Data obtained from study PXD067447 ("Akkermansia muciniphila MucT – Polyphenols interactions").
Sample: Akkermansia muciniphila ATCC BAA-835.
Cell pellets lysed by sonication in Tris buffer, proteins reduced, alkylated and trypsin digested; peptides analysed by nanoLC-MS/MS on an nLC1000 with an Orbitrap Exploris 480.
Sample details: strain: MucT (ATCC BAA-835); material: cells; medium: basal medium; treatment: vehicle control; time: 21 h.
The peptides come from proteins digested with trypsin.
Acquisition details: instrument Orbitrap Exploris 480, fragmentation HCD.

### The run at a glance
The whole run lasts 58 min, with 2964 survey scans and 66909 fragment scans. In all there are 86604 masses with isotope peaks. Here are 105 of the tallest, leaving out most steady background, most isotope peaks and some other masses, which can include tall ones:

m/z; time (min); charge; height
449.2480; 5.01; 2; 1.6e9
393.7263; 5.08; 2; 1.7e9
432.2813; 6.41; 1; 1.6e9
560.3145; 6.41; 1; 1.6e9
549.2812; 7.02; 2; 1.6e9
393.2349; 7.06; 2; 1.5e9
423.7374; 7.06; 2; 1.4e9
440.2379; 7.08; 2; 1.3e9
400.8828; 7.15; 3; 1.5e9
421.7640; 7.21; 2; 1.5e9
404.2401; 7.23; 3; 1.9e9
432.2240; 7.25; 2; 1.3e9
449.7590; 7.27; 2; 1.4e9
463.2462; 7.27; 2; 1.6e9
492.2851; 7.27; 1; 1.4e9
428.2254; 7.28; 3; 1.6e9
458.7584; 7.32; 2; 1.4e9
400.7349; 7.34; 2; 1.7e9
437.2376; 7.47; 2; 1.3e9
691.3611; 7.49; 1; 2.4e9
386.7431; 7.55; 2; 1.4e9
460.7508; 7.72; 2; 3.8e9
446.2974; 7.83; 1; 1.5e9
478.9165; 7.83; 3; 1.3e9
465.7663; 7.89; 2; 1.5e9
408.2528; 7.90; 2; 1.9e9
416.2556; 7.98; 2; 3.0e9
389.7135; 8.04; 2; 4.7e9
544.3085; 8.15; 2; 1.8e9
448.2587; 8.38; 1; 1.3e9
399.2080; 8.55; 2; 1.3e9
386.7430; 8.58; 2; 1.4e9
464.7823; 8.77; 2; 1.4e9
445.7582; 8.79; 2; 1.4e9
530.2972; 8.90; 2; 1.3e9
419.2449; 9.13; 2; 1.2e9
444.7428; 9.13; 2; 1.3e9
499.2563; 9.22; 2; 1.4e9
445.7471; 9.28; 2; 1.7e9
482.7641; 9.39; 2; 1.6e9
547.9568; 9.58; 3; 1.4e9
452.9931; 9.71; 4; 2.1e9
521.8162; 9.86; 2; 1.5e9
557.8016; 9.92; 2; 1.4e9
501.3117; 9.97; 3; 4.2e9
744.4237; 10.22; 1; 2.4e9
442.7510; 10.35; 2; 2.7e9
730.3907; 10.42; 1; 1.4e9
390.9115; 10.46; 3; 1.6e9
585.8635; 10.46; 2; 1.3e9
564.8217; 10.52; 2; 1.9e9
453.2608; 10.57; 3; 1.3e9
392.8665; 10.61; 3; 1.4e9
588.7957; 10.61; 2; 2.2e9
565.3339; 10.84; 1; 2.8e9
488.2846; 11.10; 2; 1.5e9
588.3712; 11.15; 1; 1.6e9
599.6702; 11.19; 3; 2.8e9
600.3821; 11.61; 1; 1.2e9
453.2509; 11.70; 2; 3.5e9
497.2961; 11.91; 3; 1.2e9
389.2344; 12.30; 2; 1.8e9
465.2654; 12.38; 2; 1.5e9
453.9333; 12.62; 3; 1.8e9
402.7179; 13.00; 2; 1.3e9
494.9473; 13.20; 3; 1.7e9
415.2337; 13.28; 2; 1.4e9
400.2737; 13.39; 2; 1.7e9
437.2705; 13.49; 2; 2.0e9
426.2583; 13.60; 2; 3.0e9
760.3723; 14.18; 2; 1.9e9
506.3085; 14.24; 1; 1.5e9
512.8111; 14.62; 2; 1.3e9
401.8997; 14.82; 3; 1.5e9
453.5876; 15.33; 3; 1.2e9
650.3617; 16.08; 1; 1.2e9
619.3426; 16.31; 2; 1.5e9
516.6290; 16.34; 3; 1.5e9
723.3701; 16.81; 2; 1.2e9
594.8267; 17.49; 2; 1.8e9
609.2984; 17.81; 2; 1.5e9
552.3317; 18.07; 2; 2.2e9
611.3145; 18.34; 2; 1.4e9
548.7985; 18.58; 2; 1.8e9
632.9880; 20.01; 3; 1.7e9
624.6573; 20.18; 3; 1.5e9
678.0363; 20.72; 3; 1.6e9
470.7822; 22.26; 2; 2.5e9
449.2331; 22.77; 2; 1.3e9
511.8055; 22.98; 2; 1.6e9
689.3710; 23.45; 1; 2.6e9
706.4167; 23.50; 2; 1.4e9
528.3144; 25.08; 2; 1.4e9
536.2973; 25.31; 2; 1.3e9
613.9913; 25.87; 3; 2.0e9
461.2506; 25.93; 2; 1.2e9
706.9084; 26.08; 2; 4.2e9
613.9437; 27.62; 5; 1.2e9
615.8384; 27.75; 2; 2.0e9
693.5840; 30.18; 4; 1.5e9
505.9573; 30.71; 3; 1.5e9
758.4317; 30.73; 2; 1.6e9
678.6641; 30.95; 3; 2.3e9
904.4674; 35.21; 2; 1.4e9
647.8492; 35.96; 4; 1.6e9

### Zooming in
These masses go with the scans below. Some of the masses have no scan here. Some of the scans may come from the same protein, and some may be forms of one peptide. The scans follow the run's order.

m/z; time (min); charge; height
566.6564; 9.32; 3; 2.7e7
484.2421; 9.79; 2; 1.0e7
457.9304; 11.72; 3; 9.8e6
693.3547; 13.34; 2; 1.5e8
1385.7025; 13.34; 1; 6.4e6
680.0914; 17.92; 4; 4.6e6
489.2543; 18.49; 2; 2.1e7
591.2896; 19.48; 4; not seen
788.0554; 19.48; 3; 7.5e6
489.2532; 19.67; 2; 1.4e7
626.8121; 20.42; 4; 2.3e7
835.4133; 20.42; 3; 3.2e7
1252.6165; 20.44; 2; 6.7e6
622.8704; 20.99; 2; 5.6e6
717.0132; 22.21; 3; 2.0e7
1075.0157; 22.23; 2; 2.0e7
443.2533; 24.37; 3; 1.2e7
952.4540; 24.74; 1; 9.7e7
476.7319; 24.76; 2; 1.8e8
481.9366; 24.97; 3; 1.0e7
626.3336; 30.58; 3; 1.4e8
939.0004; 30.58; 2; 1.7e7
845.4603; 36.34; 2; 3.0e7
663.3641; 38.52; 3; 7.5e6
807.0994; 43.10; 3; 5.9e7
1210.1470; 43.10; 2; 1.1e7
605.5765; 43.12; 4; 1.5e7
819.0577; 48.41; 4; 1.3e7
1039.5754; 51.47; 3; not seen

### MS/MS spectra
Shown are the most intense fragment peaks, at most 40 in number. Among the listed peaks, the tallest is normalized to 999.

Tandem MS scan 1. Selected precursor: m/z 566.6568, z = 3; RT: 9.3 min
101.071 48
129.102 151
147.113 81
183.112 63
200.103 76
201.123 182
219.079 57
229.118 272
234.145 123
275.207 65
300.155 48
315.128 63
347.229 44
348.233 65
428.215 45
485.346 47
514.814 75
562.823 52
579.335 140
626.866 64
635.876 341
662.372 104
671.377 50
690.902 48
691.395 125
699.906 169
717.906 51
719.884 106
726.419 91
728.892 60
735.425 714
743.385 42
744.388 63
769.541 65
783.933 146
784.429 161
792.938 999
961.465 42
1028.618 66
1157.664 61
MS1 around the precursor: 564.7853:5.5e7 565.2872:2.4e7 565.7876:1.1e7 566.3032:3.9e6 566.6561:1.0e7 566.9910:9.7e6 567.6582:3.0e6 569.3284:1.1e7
Marked peaks: no assignments
Peptide call: unknown

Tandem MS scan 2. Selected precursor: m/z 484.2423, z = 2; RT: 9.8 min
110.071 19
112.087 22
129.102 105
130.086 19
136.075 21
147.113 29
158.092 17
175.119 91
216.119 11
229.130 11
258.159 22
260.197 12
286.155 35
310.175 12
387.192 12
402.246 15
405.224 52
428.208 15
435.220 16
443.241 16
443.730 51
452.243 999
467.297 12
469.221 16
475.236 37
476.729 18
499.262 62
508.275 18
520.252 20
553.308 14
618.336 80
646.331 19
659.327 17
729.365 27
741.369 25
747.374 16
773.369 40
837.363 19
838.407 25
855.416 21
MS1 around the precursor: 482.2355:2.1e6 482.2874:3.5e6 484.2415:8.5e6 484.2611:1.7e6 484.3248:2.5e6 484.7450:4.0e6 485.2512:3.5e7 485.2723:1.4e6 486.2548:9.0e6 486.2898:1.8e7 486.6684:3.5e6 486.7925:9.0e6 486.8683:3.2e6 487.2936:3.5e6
Marked peaks: 175.119 y1+; 469.221 y3+; 499.262 b4+; 646.331 b5+; 158.092 y1-NH3+; 405.224 y3-CH4SO+; 520.252 y4-CH4SO+; 837.363 y6-NH3+; 729.365 b6-CH4SO+; 618.336 a5+; 452.243 p-CH4SO++; 475.236 p-H2O++; 112.087 Imm-R-NH3
Peptide call: LNRDFM[Oxidation]R - 90%
From: 4Fe-4S ferredoxin iron-sulfur binding domain protein (Amuc_0984, B2UQS8)

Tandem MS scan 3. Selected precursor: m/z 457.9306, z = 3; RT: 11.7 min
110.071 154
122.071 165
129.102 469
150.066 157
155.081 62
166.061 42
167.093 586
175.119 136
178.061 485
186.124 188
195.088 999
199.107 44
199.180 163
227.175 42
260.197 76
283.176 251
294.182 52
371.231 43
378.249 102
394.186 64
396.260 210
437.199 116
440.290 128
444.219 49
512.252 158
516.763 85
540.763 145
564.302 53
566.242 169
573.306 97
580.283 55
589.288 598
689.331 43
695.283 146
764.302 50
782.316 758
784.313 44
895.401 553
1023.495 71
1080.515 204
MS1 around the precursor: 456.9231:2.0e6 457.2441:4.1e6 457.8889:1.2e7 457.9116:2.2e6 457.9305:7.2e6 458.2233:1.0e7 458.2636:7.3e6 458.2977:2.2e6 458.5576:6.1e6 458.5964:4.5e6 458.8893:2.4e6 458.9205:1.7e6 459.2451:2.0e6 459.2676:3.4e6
Marked peaks: 689.331 y6+; 516.763 y9++; 573.306 y10++; 227.175 b2+; 129.102 y1-H2O+; 564.302 y10-H2O++; 199.180 a2+; 110.071 Imm-H
Peptide call: LILTNKNYAGHK - 90%
From: YidE/YbjL duplication (Amuc_0856, B2UQF4)
Looks chimeric with: GHPGKLSEEMMR, 3+, precursor 457.89. Ions: 175.119 y1+; 195.088 b2+; 437.199 y3+; 566.242 y4+; 695.283 y5+; 782.316 y6+; 895.401 y7+; 1023.495 y8+; 1080.515 y9+

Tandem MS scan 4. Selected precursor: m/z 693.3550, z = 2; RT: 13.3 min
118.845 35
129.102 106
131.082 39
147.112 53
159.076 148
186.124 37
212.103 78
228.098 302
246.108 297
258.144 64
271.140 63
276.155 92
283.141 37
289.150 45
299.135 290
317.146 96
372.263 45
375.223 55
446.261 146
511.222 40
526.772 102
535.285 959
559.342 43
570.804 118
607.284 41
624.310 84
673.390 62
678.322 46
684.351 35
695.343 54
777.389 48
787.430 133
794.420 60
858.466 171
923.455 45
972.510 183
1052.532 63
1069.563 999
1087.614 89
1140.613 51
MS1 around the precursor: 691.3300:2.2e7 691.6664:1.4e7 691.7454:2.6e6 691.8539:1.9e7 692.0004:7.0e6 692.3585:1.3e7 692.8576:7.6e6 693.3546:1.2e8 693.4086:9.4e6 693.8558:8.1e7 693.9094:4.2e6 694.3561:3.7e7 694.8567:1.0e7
Marked peaks: 147.112 y1+; 276.155 y2+; 375.223 y3+; 446.261 y4+; 559.342 y5+; 673.390 y6+; 787.430 y7+; 858.466 y8+; 972.510 y9+; 1069.563 y10+; 535.285 y10++; 570.804 y11++; 159.076 b2+; 246.108 b3+; 317.146 b4+; 129.102 y1-H2O+; 258.144 y2-H2O+; 1052.532 y10-NH3+; 526.772 y10-NH3++; 228.098 b3-H2O+; 299.135 b4-H2O+; 131.082 a2+; 289.150 a4+; 684.351 p-H2O++; 212.103 int(PN); 283.141 int(APN); 511.222 int(PNANN); 624.310 int(PNANNI)
Peptide call: TGSAPNANNIAVEK - 99%
From: 4Fe-4S ferredoxin iron-sulfur binding domain protein (Amuc_0984, B2UQS8)

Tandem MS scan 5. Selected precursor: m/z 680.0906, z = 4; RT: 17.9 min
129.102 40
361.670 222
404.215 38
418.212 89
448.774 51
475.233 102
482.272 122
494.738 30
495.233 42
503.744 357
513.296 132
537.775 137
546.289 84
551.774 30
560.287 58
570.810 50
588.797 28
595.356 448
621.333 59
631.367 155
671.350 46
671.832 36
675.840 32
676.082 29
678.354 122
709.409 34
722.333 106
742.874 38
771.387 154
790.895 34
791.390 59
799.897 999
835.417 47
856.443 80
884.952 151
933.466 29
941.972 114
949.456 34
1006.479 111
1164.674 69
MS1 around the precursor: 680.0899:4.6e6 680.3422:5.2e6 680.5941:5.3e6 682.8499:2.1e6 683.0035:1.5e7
Marked peaks: 448.774 y9++; 513.296 y10++; 570.810 y11++; 621.333 y12++; 678.354 y13++; 742.874 y14++; 771.387 y15++; 799.897 y16++; 856.443 y17++; 884.952 y18++; 941.972 y19++; 722.333 b7+; 361.670 b7++; 835.417 b8+; 418.212 b8++; 949.456 b9+; 475.233 b9++; 1006.479 b10+; 503.744 b10++; 560.287 b11++; 588.797 b12++; 709.409 y7-NH3+; 790.895 y16-H2O++; 791.390 y16-NH3++; 933.466 y19-NH3++; 404.215 b4-H2O+; 494.738 b10-H2O++; 495.233 b10-NH3++; 551.774 b11-NH3++; 675.840 p-NH3++++
Peptide call: GRHAGQDLNGIGGENTDEGLPVRAAGR - 90%
From: Peptidase M23 (Amuc_0253, B2UME7)

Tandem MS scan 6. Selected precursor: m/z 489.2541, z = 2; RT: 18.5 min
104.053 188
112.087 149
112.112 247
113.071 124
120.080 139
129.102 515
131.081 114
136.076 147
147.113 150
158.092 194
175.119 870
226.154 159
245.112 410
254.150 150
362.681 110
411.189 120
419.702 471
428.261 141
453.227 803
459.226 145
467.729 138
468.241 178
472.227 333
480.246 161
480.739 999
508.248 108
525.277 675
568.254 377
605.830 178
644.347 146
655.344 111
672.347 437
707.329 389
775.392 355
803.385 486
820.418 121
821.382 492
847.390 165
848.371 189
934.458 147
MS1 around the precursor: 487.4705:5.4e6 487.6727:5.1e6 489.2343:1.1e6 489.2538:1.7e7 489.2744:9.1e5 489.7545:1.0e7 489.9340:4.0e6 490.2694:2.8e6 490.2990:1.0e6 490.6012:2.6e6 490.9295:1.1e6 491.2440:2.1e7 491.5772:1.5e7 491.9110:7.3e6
Marked peaks: 175.119 y1+; 453.227 y3+; 568.254 y4+; 362.681 y5++; 419.702 y6++; 254.150 b2+; 525.277 b4+; 672.347 b5+; 803.385 b6+; 158.092 y1-NH3+; 707.329 y5-NH3+; 411.189 y6-NH3++; 508.248 b4-NH3+; 112.112 a1+; 226.154 a2+; 644.347 a5+; 775.392 a6+; 480.246 p-H2O++; 480.739 p-NH3++; 104.053 Imm-M; 112.087 Imm-R-NH3; 120.080 Imm-F
Peptide call: [Delta:H(2)C(2)]-LNRDFMR - 80%
From: 4Fe-4S ferredoxin iron-sulfur binding domain protein (Amuc_0984, B2UQS8), if the peptide is right

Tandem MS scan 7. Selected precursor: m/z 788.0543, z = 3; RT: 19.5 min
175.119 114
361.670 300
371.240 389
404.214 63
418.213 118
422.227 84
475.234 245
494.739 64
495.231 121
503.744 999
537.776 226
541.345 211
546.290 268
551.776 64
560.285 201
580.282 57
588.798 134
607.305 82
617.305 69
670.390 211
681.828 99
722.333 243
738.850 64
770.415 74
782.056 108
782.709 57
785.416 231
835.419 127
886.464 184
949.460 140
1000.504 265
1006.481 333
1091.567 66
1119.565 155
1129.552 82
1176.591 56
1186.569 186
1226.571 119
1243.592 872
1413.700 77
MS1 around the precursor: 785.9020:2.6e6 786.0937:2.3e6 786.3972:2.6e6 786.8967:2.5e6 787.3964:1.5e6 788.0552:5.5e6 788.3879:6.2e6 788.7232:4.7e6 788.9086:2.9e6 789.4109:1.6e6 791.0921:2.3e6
Compared with scan 5, this peptide measures about 355.19 Da lighter. Shared peaks include scan 5's b8+, b8++, b9+, b9++, b10+, b10++, b11++ and b12++.
Marked peaks: 175.119 y1+; 371.240 y3+; 541.345 y5+; 670.390 y6+; 785.416 y7+; 886.464 y8+; 1000.504 y9+; 1129.552 y10+; 1186.569 y11+; 1243.592 y12+; 1413.700 y14+; 422.227 b4+; 607.305 b6+; 722.333 b7+; 361.670 b7++; 835.419 b8+; 418.213 b8++; 949.460 b9+; 475.234 b9++; 1006.481 b10+; 503.744 b10++; 1119.565 b11+; 560.285 b11++; 1176.591 b12+; 588.798 b12++; 617.305 b13++; 681.828 b14++; 738.850 b15++; 1226.571 y12-NH3+; 404.214 b4-H2O+; 494.739 b10-H2O++; 495.231 b10-NH3++; 551.776 b11-NH3++; 580.282 b12-NH3++; 1091.567 a11+; 782.056 p-H2O+++
Peptide call: GRHAGQDLNGIGGENTDEGLPVR - 99%
From: Peptidase M23 (Amuc_0253, B2UME7)

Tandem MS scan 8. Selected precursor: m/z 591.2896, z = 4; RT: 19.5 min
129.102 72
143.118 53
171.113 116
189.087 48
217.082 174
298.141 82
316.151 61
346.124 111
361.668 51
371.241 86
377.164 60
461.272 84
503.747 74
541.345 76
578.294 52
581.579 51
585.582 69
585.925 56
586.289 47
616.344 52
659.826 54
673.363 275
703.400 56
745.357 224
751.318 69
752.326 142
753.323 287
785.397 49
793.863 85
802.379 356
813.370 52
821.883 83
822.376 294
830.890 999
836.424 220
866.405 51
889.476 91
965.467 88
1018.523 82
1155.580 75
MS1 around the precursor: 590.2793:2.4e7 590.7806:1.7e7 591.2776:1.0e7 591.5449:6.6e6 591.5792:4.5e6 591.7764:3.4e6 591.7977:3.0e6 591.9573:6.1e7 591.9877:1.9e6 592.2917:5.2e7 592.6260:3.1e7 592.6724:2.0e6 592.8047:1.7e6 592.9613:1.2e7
The same neutral mass as scan 7, in a different charge state and at about the same time. Shared peaks include scan 7's b7++, b10++, y3+ and y5+.
Marked peaks: 371.241 y3+; 541.345 y5+; 361.668 b7++; 503.747 b10++
Peptide call: GRHAGQDLNGIGGENTDEGLPVR - 60%
From: Peptidase M23 (Amuc_0253, B2UME7), if the peptide is right
Looks chimeric with: LGNGNYHEWIEGKEK, 3+, precursor 591.96. Ions: 171.113 b2+; 461.272 y4+; 703.400 y6+; 889.476 y7+; 1018.523 y8+; 1155.580 y9+

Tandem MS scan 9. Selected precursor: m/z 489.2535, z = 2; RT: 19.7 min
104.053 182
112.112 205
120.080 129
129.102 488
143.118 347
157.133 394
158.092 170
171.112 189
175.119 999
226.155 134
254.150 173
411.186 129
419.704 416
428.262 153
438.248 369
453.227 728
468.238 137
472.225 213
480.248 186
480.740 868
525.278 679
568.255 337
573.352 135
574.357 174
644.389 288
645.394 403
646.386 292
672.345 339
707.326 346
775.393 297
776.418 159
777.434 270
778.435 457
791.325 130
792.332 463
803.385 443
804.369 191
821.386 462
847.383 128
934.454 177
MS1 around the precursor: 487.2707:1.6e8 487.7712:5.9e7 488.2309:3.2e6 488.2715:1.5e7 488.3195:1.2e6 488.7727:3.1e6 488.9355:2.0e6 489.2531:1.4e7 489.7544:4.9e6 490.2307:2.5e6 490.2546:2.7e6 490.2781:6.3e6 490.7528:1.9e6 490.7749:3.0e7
Marked peaks: 175.119 y1+; 453.227 y3+; 568.255 y4+; 419.704 y6++; 254.150 b2+; 525.278 b4+; 672.345 b5+; 803.385 b6+; 158.092 y1-NH3+; 707.326 y5-NH3+; 411.186 y6-NH3++; 112.112 a1+; 226.155 a2+; 775.393 a6+; 480.248 p-H2O++; 480.740 p-NH3++; 104.053 Imm-M; 120.080 Imm-F
Peptide call: [Delta:H(2)C(2)]-LNRDFMR - 75%
From: 4Fe-4S ferredoxin iron-sulfur binding domain protein (Amuc_0984, B2UQS8), if the peptide is right

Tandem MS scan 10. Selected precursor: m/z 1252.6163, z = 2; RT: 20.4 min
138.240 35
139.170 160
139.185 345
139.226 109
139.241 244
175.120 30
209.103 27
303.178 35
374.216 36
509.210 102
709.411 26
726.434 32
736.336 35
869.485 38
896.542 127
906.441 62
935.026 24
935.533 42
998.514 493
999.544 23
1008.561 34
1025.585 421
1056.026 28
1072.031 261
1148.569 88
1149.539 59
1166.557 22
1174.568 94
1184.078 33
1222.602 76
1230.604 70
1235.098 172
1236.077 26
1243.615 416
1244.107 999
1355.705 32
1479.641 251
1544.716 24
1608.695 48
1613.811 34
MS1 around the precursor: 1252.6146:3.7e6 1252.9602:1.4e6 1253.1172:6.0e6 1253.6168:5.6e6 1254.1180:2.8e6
Marked peaks: 175.120 y1+; 303.178 y3+; 374.216 y4+; 726.434 y7+; 896.542 y9+; 1025.585 y10+; 1355.705 y13+; 998.514 y20++; 1056.026 y21++; 1148.569 y23++; 1184.078 y24++; 209.103 b2+; 509.210 b5+; 736.336 b7+; 906.441 b9+; 1149.539 b12+; 1479.641 b15+; 1608.695 b16+; 709.411 y7-NH3+; 1008.561 y10-NH3+; 1243.615 p-H2O++; 1244.107 p-NH3++
Peptide call: HAGQDLNGIGGENTDEGLPVRAAGR - 99%
From: Peptidase M23 (Amuc_0253, B2UME7)

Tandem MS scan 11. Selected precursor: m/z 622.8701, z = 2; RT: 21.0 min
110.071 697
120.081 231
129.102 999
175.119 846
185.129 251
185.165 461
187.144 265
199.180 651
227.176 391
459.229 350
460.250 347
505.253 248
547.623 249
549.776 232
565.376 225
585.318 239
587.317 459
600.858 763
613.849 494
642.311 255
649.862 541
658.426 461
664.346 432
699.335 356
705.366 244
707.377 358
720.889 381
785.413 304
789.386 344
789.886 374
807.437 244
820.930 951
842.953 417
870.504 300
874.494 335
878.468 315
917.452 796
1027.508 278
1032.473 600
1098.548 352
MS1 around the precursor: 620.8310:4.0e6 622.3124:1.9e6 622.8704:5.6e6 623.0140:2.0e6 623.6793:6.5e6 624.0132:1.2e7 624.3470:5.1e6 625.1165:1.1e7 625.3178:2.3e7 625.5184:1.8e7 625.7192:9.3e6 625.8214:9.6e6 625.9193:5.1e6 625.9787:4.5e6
Marked peaks: 175.119 y1+; 658.426 y6+; 874.494 y8+; 587.317 b5+; 870.504 b8+; 187.144 a2+
Peptide call: TLRTDGIIISR - 90%
From: YidE/YbjL duplication (Amuc_0856, B2UQF4)

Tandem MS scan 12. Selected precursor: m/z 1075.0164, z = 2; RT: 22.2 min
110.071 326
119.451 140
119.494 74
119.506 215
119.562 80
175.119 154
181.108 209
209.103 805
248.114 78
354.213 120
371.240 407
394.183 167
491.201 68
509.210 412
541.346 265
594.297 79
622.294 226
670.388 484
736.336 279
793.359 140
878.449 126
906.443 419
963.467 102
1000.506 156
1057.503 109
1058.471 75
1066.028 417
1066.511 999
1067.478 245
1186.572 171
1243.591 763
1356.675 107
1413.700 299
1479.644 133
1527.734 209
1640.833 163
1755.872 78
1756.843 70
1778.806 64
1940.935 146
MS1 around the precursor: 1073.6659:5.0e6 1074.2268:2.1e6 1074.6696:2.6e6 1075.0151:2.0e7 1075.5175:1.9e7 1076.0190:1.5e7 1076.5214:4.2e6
Against scan 7, this peptide measures about 213.12 Da lighter. Shared peaks include that scan's y1+, y3+, y5+, y6+, y9+, y11+, y12+ and y14+. Shifted by that mass: scan 7's b4+ to 209.103 (b2+ here), b6+ to 394.183 (b4+ here), b7+ to 509.210 (b5+ here), b8+ to 622.294 (b6+ here), b9+ to 736.336 (b7+ here).
Marked peaks: 175.119 y1+; 371.240 y3+; 541.346 y5+; 670.388 y6+; 1000.506 y9+; 1186.572 y11+; 1243.591 y12+; 1356.675 y13+; 1413.700 y14+; 1527.734 y15+; 1640.833 y16+; 1940.935 y19+; 209.103 b2+; 394.183 b4+; 509.210 b5+; 622.294 b6+; 736.336 b7+; 793.359 b8+; 906.443 b9+; 963.467 b10+; 1479.644 b15+; 1778.806 b18+; 354.213 y3-NH3+; 248.114 b3-H2O+; 491.201 b5-H2O+; 181.108 a2+; 594.297 a6+; 878.449 a9+; 1066.511 p-NH3++; 110.071 Imm-H
Peptide call: HAGQDLNGIGGENTDEGLPVR - 99%
From: Peptidase M23 (Amuc_0253, B2UME7)

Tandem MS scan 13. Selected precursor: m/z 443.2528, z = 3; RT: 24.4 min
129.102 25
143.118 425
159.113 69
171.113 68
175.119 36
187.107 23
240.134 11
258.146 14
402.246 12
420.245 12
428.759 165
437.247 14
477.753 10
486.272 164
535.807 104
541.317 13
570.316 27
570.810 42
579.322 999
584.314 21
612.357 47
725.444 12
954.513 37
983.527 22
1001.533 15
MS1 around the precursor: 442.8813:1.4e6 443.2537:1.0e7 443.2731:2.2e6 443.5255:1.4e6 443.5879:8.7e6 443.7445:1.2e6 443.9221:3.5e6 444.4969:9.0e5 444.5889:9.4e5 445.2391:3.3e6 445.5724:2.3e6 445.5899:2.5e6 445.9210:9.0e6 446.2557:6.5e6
Marked peaks: 175.119 y1+; 402.246 y3+; 428.759 y7++; 486.272 y8++; 535.807 y9++; 579.322 y10++; 171.113 b2+; 258.146 b3+; 541.317 y4-NH3+; 612.357 y5-NH3+; 725.444 y6-NH3+; 420.245 y7-NH3++; 954.513 y8-NH3+; 570.316 y10-H2O++; 570.810 y10-NH3++; 240.134 b3-H2O+; 143.118 a2+; 437.247 p-H2O+++; 159.113 int(SV-CO); 187.107 int(SV)
Peptide call: GISVDNIARLNR - 99%
From: 4Fe-4S ferredoxin iron-sulfur binding domain protein (Amuc_0984, B2UQS8)

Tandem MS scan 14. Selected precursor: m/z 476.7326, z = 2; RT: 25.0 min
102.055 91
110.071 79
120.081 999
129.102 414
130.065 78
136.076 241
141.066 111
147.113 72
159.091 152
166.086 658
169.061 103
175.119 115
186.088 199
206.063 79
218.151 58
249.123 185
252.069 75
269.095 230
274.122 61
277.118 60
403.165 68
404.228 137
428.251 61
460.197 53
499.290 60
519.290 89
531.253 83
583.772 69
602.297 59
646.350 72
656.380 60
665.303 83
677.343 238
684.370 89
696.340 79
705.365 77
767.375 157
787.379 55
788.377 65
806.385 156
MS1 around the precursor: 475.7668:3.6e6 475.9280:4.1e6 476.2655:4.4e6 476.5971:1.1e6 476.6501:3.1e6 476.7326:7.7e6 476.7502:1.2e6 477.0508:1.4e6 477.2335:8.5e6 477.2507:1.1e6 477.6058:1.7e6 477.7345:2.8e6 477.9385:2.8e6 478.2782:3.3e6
Marked peaks: 166.086 y1+; 269.095 y2+; 696.340 y6+; 767.375 y7+; 186.088 b2+; 684.370 b7+; 787.379 b8+; 169.061 b2-NH3+; 249.123 b5-NH3++; 274.122 int(GLC); 403.165 int(EGLC); 428.251 int(KEGL); 102.055 Imm-E; 120.081 Imm-F
Peptide call: ANAKEGLCF - 99%
From: 4Fe-4S ferredoxin iron-sulfur binding domain protein (Amuc_0984, B2UQS8)

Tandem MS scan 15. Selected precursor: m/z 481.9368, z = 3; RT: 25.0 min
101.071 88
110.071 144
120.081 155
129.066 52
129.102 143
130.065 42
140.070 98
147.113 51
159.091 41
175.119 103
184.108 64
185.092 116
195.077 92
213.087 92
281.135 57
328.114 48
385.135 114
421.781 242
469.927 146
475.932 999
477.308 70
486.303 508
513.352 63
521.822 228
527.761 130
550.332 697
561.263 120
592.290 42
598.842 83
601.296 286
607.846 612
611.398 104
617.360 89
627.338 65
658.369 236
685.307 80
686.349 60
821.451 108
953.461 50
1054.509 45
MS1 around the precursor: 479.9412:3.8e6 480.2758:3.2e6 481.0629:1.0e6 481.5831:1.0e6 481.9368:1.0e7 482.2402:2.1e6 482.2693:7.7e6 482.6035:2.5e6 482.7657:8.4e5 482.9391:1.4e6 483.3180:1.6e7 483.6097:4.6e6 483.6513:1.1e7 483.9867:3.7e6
Marked peaks: 175.119 y1+; 421.781 y7++; 486.303 y8++; 521.822 y9++; 550.332 y10++; 607.846 y11++; 658.369 y12++; 611.398 y5-NH3+; 598.842 y11-H2O++; 213.087 b2-NH3+; 328.114 b3-NH3+; 385.135 b4-NH3+; 101.071 a1+; 475.932 p-H2O+++; 129.066 int(GA)
Peptide call: QTDGAETIALRLR - 99%
From: Guanylate kinase (Amuc_1489, B2UL38)

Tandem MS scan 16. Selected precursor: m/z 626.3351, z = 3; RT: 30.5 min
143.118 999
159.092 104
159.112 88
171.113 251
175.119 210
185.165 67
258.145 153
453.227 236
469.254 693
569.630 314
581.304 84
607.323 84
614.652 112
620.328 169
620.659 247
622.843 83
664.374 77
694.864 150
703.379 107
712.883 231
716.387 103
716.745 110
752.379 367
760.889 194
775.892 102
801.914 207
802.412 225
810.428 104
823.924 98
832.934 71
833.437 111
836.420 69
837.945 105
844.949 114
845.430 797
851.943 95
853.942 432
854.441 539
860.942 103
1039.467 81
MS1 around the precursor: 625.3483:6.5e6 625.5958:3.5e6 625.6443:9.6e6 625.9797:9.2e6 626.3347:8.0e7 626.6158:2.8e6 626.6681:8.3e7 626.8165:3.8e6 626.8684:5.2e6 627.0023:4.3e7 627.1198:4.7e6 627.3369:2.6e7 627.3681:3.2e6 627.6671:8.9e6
Compared with scan 13, this peptide measures about 549.25 Da heavier. Recurring here: that scan's b2+, b3+ and y1+. Moved by the same mass, divided by the ion's charge: scan 13's y7++ to 703.379 (y11++ here), y8++ to 760.889 (y12++ here), y9++ to 810.428 (y13++ here), y10++ to 853.942 (y14++ here).
Marked peaks: 175.119 y1+; 453.227 y3+; 703.379 y11++; 760.889 y12++; 810.428 y13++; 853.942 y14++; 569.630 y14+++; 607.323 y15+++; 171.113 b2+; 258.145 b3+; 712.883 b13++; 851.943 b15++; 581.304 y9-NH3++; 694.864 y11-NH3++; 752.379 y12-NH3++; 801.914 y13-NH3++; 845.430 y14-NH3++; 143.118 a2+; 620.328 p-H2O+++; 620.659 p-NH3+++; 802.412 y13-NH3++ 13C; 854.441 y14++ 13C
Peptide call: GISVDNIARLNRDFMR - 90%
From: 4Fe-4S ferredoxin iron-sulfur binding domain protein (Amuc_0984, B2UQS8)

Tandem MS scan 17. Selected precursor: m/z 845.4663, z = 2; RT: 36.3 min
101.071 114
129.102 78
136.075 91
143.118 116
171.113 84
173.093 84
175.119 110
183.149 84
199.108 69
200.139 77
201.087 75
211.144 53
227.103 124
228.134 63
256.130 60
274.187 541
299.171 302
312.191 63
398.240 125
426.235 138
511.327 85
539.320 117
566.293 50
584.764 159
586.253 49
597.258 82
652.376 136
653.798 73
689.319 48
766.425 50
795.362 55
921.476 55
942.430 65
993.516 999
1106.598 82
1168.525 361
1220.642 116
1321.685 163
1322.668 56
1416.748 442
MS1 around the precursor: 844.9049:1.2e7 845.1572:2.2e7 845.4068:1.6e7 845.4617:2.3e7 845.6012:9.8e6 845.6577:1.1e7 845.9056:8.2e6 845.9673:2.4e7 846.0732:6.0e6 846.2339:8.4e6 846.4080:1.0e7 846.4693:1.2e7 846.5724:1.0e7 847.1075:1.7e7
Marked peaks: 175.119 y1+; 274.187 y2+; 921.476 y9+; 652.376 y12++; 766.425 y14++; 1416.748 b14+; 136.075 Imm-Y
Peptide call: SALDRIIAAGGYIDVR - 90%
From: 4Fe-4S ferredoxin iron-sulfur binding domain protein (Amuc_0984, B2UQS8)
Looks chimeric with: SAPITNIPFSNPLYR, 2+, precursor 845.46. Ions: 256.130 b3+; 993.516 y8+; 1106.598 y9+; 1220.642 y10+; 1321.685 y11+

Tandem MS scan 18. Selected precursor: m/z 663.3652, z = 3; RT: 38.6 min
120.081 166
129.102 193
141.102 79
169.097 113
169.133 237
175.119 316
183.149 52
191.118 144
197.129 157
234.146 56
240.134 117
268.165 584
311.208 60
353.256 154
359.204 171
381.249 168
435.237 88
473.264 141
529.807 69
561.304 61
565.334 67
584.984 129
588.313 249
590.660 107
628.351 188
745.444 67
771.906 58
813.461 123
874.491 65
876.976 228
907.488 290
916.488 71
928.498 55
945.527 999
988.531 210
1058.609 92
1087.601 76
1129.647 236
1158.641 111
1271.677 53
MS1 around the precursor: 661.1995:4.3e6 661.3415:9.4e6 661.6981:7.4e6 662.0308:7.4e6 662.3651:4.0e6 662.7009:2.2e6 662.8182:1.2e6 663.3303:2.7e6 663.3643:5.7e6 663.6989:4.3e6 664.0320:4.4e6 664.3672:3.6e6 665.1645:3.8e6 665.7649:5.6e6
Marked peaks: 175.119 y1+; 561.304 y5+; 359.204 y6++; 588.313 y10++; 590.660 y15+++; 813.461 b7+; 1271.677 b11+; 907.488 b16++; 771.906 y13-NH3++; 876.976 y15-NH3++; 191.118 a2+; 120.081 Imm-F
Peptide call: AFPILRDLMVDRSALDR - 90%
From: 4Fe-4S ferredoxin iron-sulfur binding domain protein (Amuc_0984, B2UQS8)

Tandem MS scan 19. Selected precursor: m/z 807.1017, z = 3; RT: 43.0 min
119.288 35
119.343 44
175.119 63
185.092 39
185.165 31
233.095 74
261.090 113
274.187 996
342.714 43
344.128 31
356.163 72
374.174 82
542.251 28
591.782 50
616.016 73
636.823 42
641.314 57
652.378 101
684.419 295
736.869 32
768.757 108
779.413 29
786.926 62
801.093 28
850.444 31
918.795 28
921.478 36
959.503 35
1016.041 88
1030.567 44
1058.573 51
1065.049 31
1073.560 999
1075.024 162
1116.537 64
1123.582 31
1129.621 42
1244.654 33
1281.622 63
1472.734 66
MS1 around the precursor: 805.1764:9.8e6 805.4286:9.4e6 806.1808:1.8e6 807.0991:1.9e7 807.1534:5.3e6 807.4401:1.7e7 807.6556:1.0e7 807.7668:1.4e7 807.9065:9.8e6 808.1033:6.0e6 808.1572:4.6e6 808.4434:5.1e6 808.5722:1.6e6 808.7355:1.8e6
Compared with scan 17, the neutral mass is about 729.37 Da heavier. Shared peaks include that scan's y1+, y2+, y9+ and y12++.
Marked peaks: 175.119 y1+; 274.187 y2+; 779.413 y7+; 850.444 y8+; 921.478 y9+; 652.378 y12++; 1030.567 y19++; 768.757 y21+++; 1116.537 b10+; 636.823 b11++; 959.503 b18++; 1016.041 b19++; 1073.560 b20++; 1065.049 b20-NH3++; 801.093 p-H2O+++
Peptide call: DLMVDRSALDRIIAAGGYIDVR - 90%
From: 4Fe-4S ferredoxin iron-sulfur binding domain protein (Amuc_0984, B2UQS8)
Looks chimeric with: EMLVPDAYEGHGQKVVPMDAGCTIPWRLI, 4+, precursor 807.15. Ions: 261.090 b2+; 374.174 b3+; 684.419 y5+; 1129.621 y10+; 1244.654 y11+; 1472.734 y13+

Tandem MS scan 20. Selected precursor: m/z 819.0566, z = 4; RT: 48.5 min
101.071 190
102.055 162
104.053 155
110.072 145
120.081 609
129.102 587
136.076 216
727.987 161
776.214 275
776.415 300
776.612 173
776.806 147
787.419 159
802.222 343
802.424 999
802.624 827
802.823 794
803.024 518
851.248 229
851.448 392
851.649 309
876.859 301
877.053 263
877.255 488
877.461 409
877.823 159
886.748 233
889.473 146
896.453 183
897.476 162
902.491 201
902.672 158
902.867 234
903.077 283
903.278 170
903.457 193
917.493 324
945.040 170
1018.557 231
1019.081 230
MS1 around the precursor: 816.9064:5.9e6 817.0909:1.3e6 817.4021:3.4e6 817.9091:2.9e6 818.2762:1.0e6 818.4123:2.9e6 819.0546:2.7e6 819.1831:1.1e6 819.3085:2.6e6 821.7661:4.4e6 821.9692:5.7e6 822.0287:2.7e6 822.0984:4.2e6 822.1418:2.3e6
Marked peaks: no assignments
Peptide call: unknown

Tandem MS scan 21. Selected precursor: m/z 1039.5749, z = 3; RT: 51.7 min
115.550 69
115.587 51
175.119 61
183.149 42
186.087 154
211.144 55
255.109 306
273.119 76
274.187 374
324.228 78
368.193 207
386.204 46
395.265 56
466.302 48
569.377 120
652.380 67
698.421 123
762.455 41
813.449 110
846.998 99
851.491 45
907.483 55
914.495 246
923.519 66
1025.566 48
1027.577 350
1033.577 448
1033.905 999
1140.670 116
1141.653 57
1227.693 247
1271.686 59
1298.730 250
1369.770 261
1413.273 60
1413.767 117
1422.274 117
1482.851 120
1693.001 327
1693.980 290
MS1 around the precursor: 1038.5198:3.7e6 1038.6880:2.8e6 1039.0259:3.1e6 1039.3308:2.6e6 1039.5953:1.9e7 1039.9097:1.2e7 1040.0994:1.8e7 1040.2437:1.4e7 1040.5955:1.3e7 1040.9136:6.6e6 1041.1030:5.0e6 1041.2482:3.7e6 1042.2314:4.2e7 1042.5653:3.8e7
Against scan 19, this peptide measures about 697.42 Da heavier. Shared peaks include scan 19's y1+, y2+ and y12++. Moved by the same mass, divided by the ion's charge: scan 19's b20++ to 1422.274 (b26++ here).
Marked peaks: 175.119 y1+; 274.187 y2+; 652.380 y12++; 923.519 y17++; 813.449 b7+; 1271.686 b11+; 907.483 b16++; 1422.274 b26++; 1413.273 b26-H2O++; 1413.767 b26-NH3++; 1033.577 p-H2O+++; 1033.905 p-NH3+++; 183.149 int(PI-CO); 186.087 int(AGG); 211.144 int(PI); 324.228 int(PIL)
Peptide call: AFPILRDLMVDRSALDRIIAAGGYIDVR - 60%
From: 4Fe-4S ferredoxin iron-sulfur binding domain protein (Amuc_0984, B2UQS8), if the peptide is right

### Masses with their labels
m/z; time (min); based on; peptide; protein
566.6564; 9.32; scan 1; unlabelled; -
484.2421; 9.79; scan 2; LNRDFM[Oxidation]R; 4Fe-4S ferredoxin iron-sulfur binding domain protein (B2UQS8)
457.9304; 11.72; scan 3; LILTNKNYAGHK; YidE/YbjL duplication (B2UQF4)
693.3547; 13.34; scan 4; TGSAPNANNIAVEK; 4Fe-4S ferredoxin iron-sulfur binding domain protein (B2UQS8)
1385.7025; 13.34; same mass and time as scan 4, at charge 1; TGSAPNANNIAVEK; 4Fe-4S ferredoxin iron-sulfur binding domain protein (B2UQS8)
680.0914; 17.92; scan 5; GRHAGQDLNGIGGENTDEGLPVRAAGR; Peptidase M23 (B2UME7)
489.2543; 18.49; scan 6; [Delta:H(2)C(2)]-LNRDFMR (uncertain); 4Fe-4S ferredoxin iron-sulfur binding domain protein (B2UQS8), if the peptide is right
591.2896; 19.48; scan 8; GRHAGQDLNGIGGENTDEGLPVR (uncertain); Peptidase M23 (B2UME7), if the peptide is right
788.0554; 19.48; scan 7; GRHAGQDLNGIGGENTDEGLPVR; Peptidase M23 (B2UME7)
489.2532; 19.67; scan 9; [Delta:H(2)C(2)]-LNRDFMR (uncertain); 4Fe-4S ferredoxin iron-sulfur binding domain protein (B2UQS8), if the peptide is right
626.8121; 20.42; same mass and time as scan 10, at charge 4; HAGQDLNGIGGENTDEGLPVRAAGR; Peptidase M23 (B2UME7)
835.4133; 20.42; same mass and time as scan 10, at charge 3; HAGQDLNGIGGENTDEGLPVRAAGR; Peptidase M23 (B2UME7)
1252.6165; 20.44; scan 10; HAGQDLNGIGGENTDEGLPVRAAGR; Peptidase M23 (B2UME7)
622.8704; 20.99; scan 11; TLRTDGIIISR; YidE/YbjL duplication (B2UQF4)
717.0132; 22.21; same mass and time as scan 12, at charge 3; HAGQDLNGIGGENTDEGLPVR; Peptidase M23 (B2UME7)
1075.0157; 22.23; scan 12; HAGQDLNGIGGENTDEGLPVR; Peptidase M23 (B2UME7)
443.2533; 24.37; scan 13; GISVDNIARLNR; 4Fe-4S ferredoxin iron-sulfur binding domain protein (B2UQS8)
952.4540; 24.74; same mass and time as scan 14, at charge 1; ANAKEGLCF; 4Fe-4S ferredoxin iron-sulfur binding domain protein (B2UQS8)
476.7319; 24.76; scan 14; ANAKEGLCF; 4Fe-4S ferredoxin iron-sulfur binding domain protein (B2UQS8)
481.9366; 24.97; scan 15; QTDGAETIALRLR; Guanylate kinase (B2UL38)
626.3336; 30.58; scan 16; GISVDNIARLNRDFMR; 4Fe-4S ferredoxin iron-sulfur binding domain protein (B2UQS8)
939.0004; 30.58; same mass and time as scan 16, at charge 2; GISVDNIARLNRDFMR; 4Fe-4S ferredoxin iron-sulfur binding domain protein (B2UQS8)
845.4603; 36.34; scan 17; SALDRIIAAGGYIDVR; 4Fe-4S ferredoxin iron-sulfur binding domain protein (B2UQS8)
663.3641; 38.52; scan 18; AFPILRDLMVDRSALDR; 4Fe-4S ferredoxin iron-sulfur binding domain protein (B2UQS8)
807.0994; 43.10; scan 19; DLMVDRSALDRIIAAGGYIDVR; 4Fe-4S ferredoxin iron-sulfur binding domain protein (B2UQS8)
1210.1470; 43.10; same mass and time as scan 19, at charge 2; DLMVDRSALDRIIAAGGYIDVR; 4Fe-4S ferredoxin iron-sulfur binding domain protein (B2UQS8)
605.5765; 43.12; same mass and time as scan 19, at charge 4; DLMVDRSALDRIIAAGGYIDVR; 4Fe-4S ferredoxin iron-sulfur binding domain protein (B2UQS8)
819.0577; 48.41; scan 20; unlabelled; -
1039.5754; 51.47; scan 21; AFPILRDLMVDRSALDRIIAAGGYIDVR (uncertain); 4Fe-4S ferredoxin iron-sulfur binding domain protein (B2UQS8), if the peptide is right

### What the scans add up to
- Scans 2, 4, 13, 14, 16, 17, 18 and 19: 8 peptides of 4Fe-4S ferredoxin iron-sulfur binding domain protein (Amuc_0984, B2UQS8). These scans cover residues 110-151 and 231-255 of its 255 residues. Scans 6, 9 and 21 may belong here too.
- Scans 3 and 11: 2 peptides of YidE/YbjL duplication (Amuc_0856, B2UQF4). These scans cover residues 279-290 and 296-306 of its 537 residues.
- Scans 5, 7, 10 and 12: 4 peptides of Peptidase M23 (Amuc_0253, B2UME7). These scans cover residues 104-130 of its 289 residues. Scan 8 may belong here too.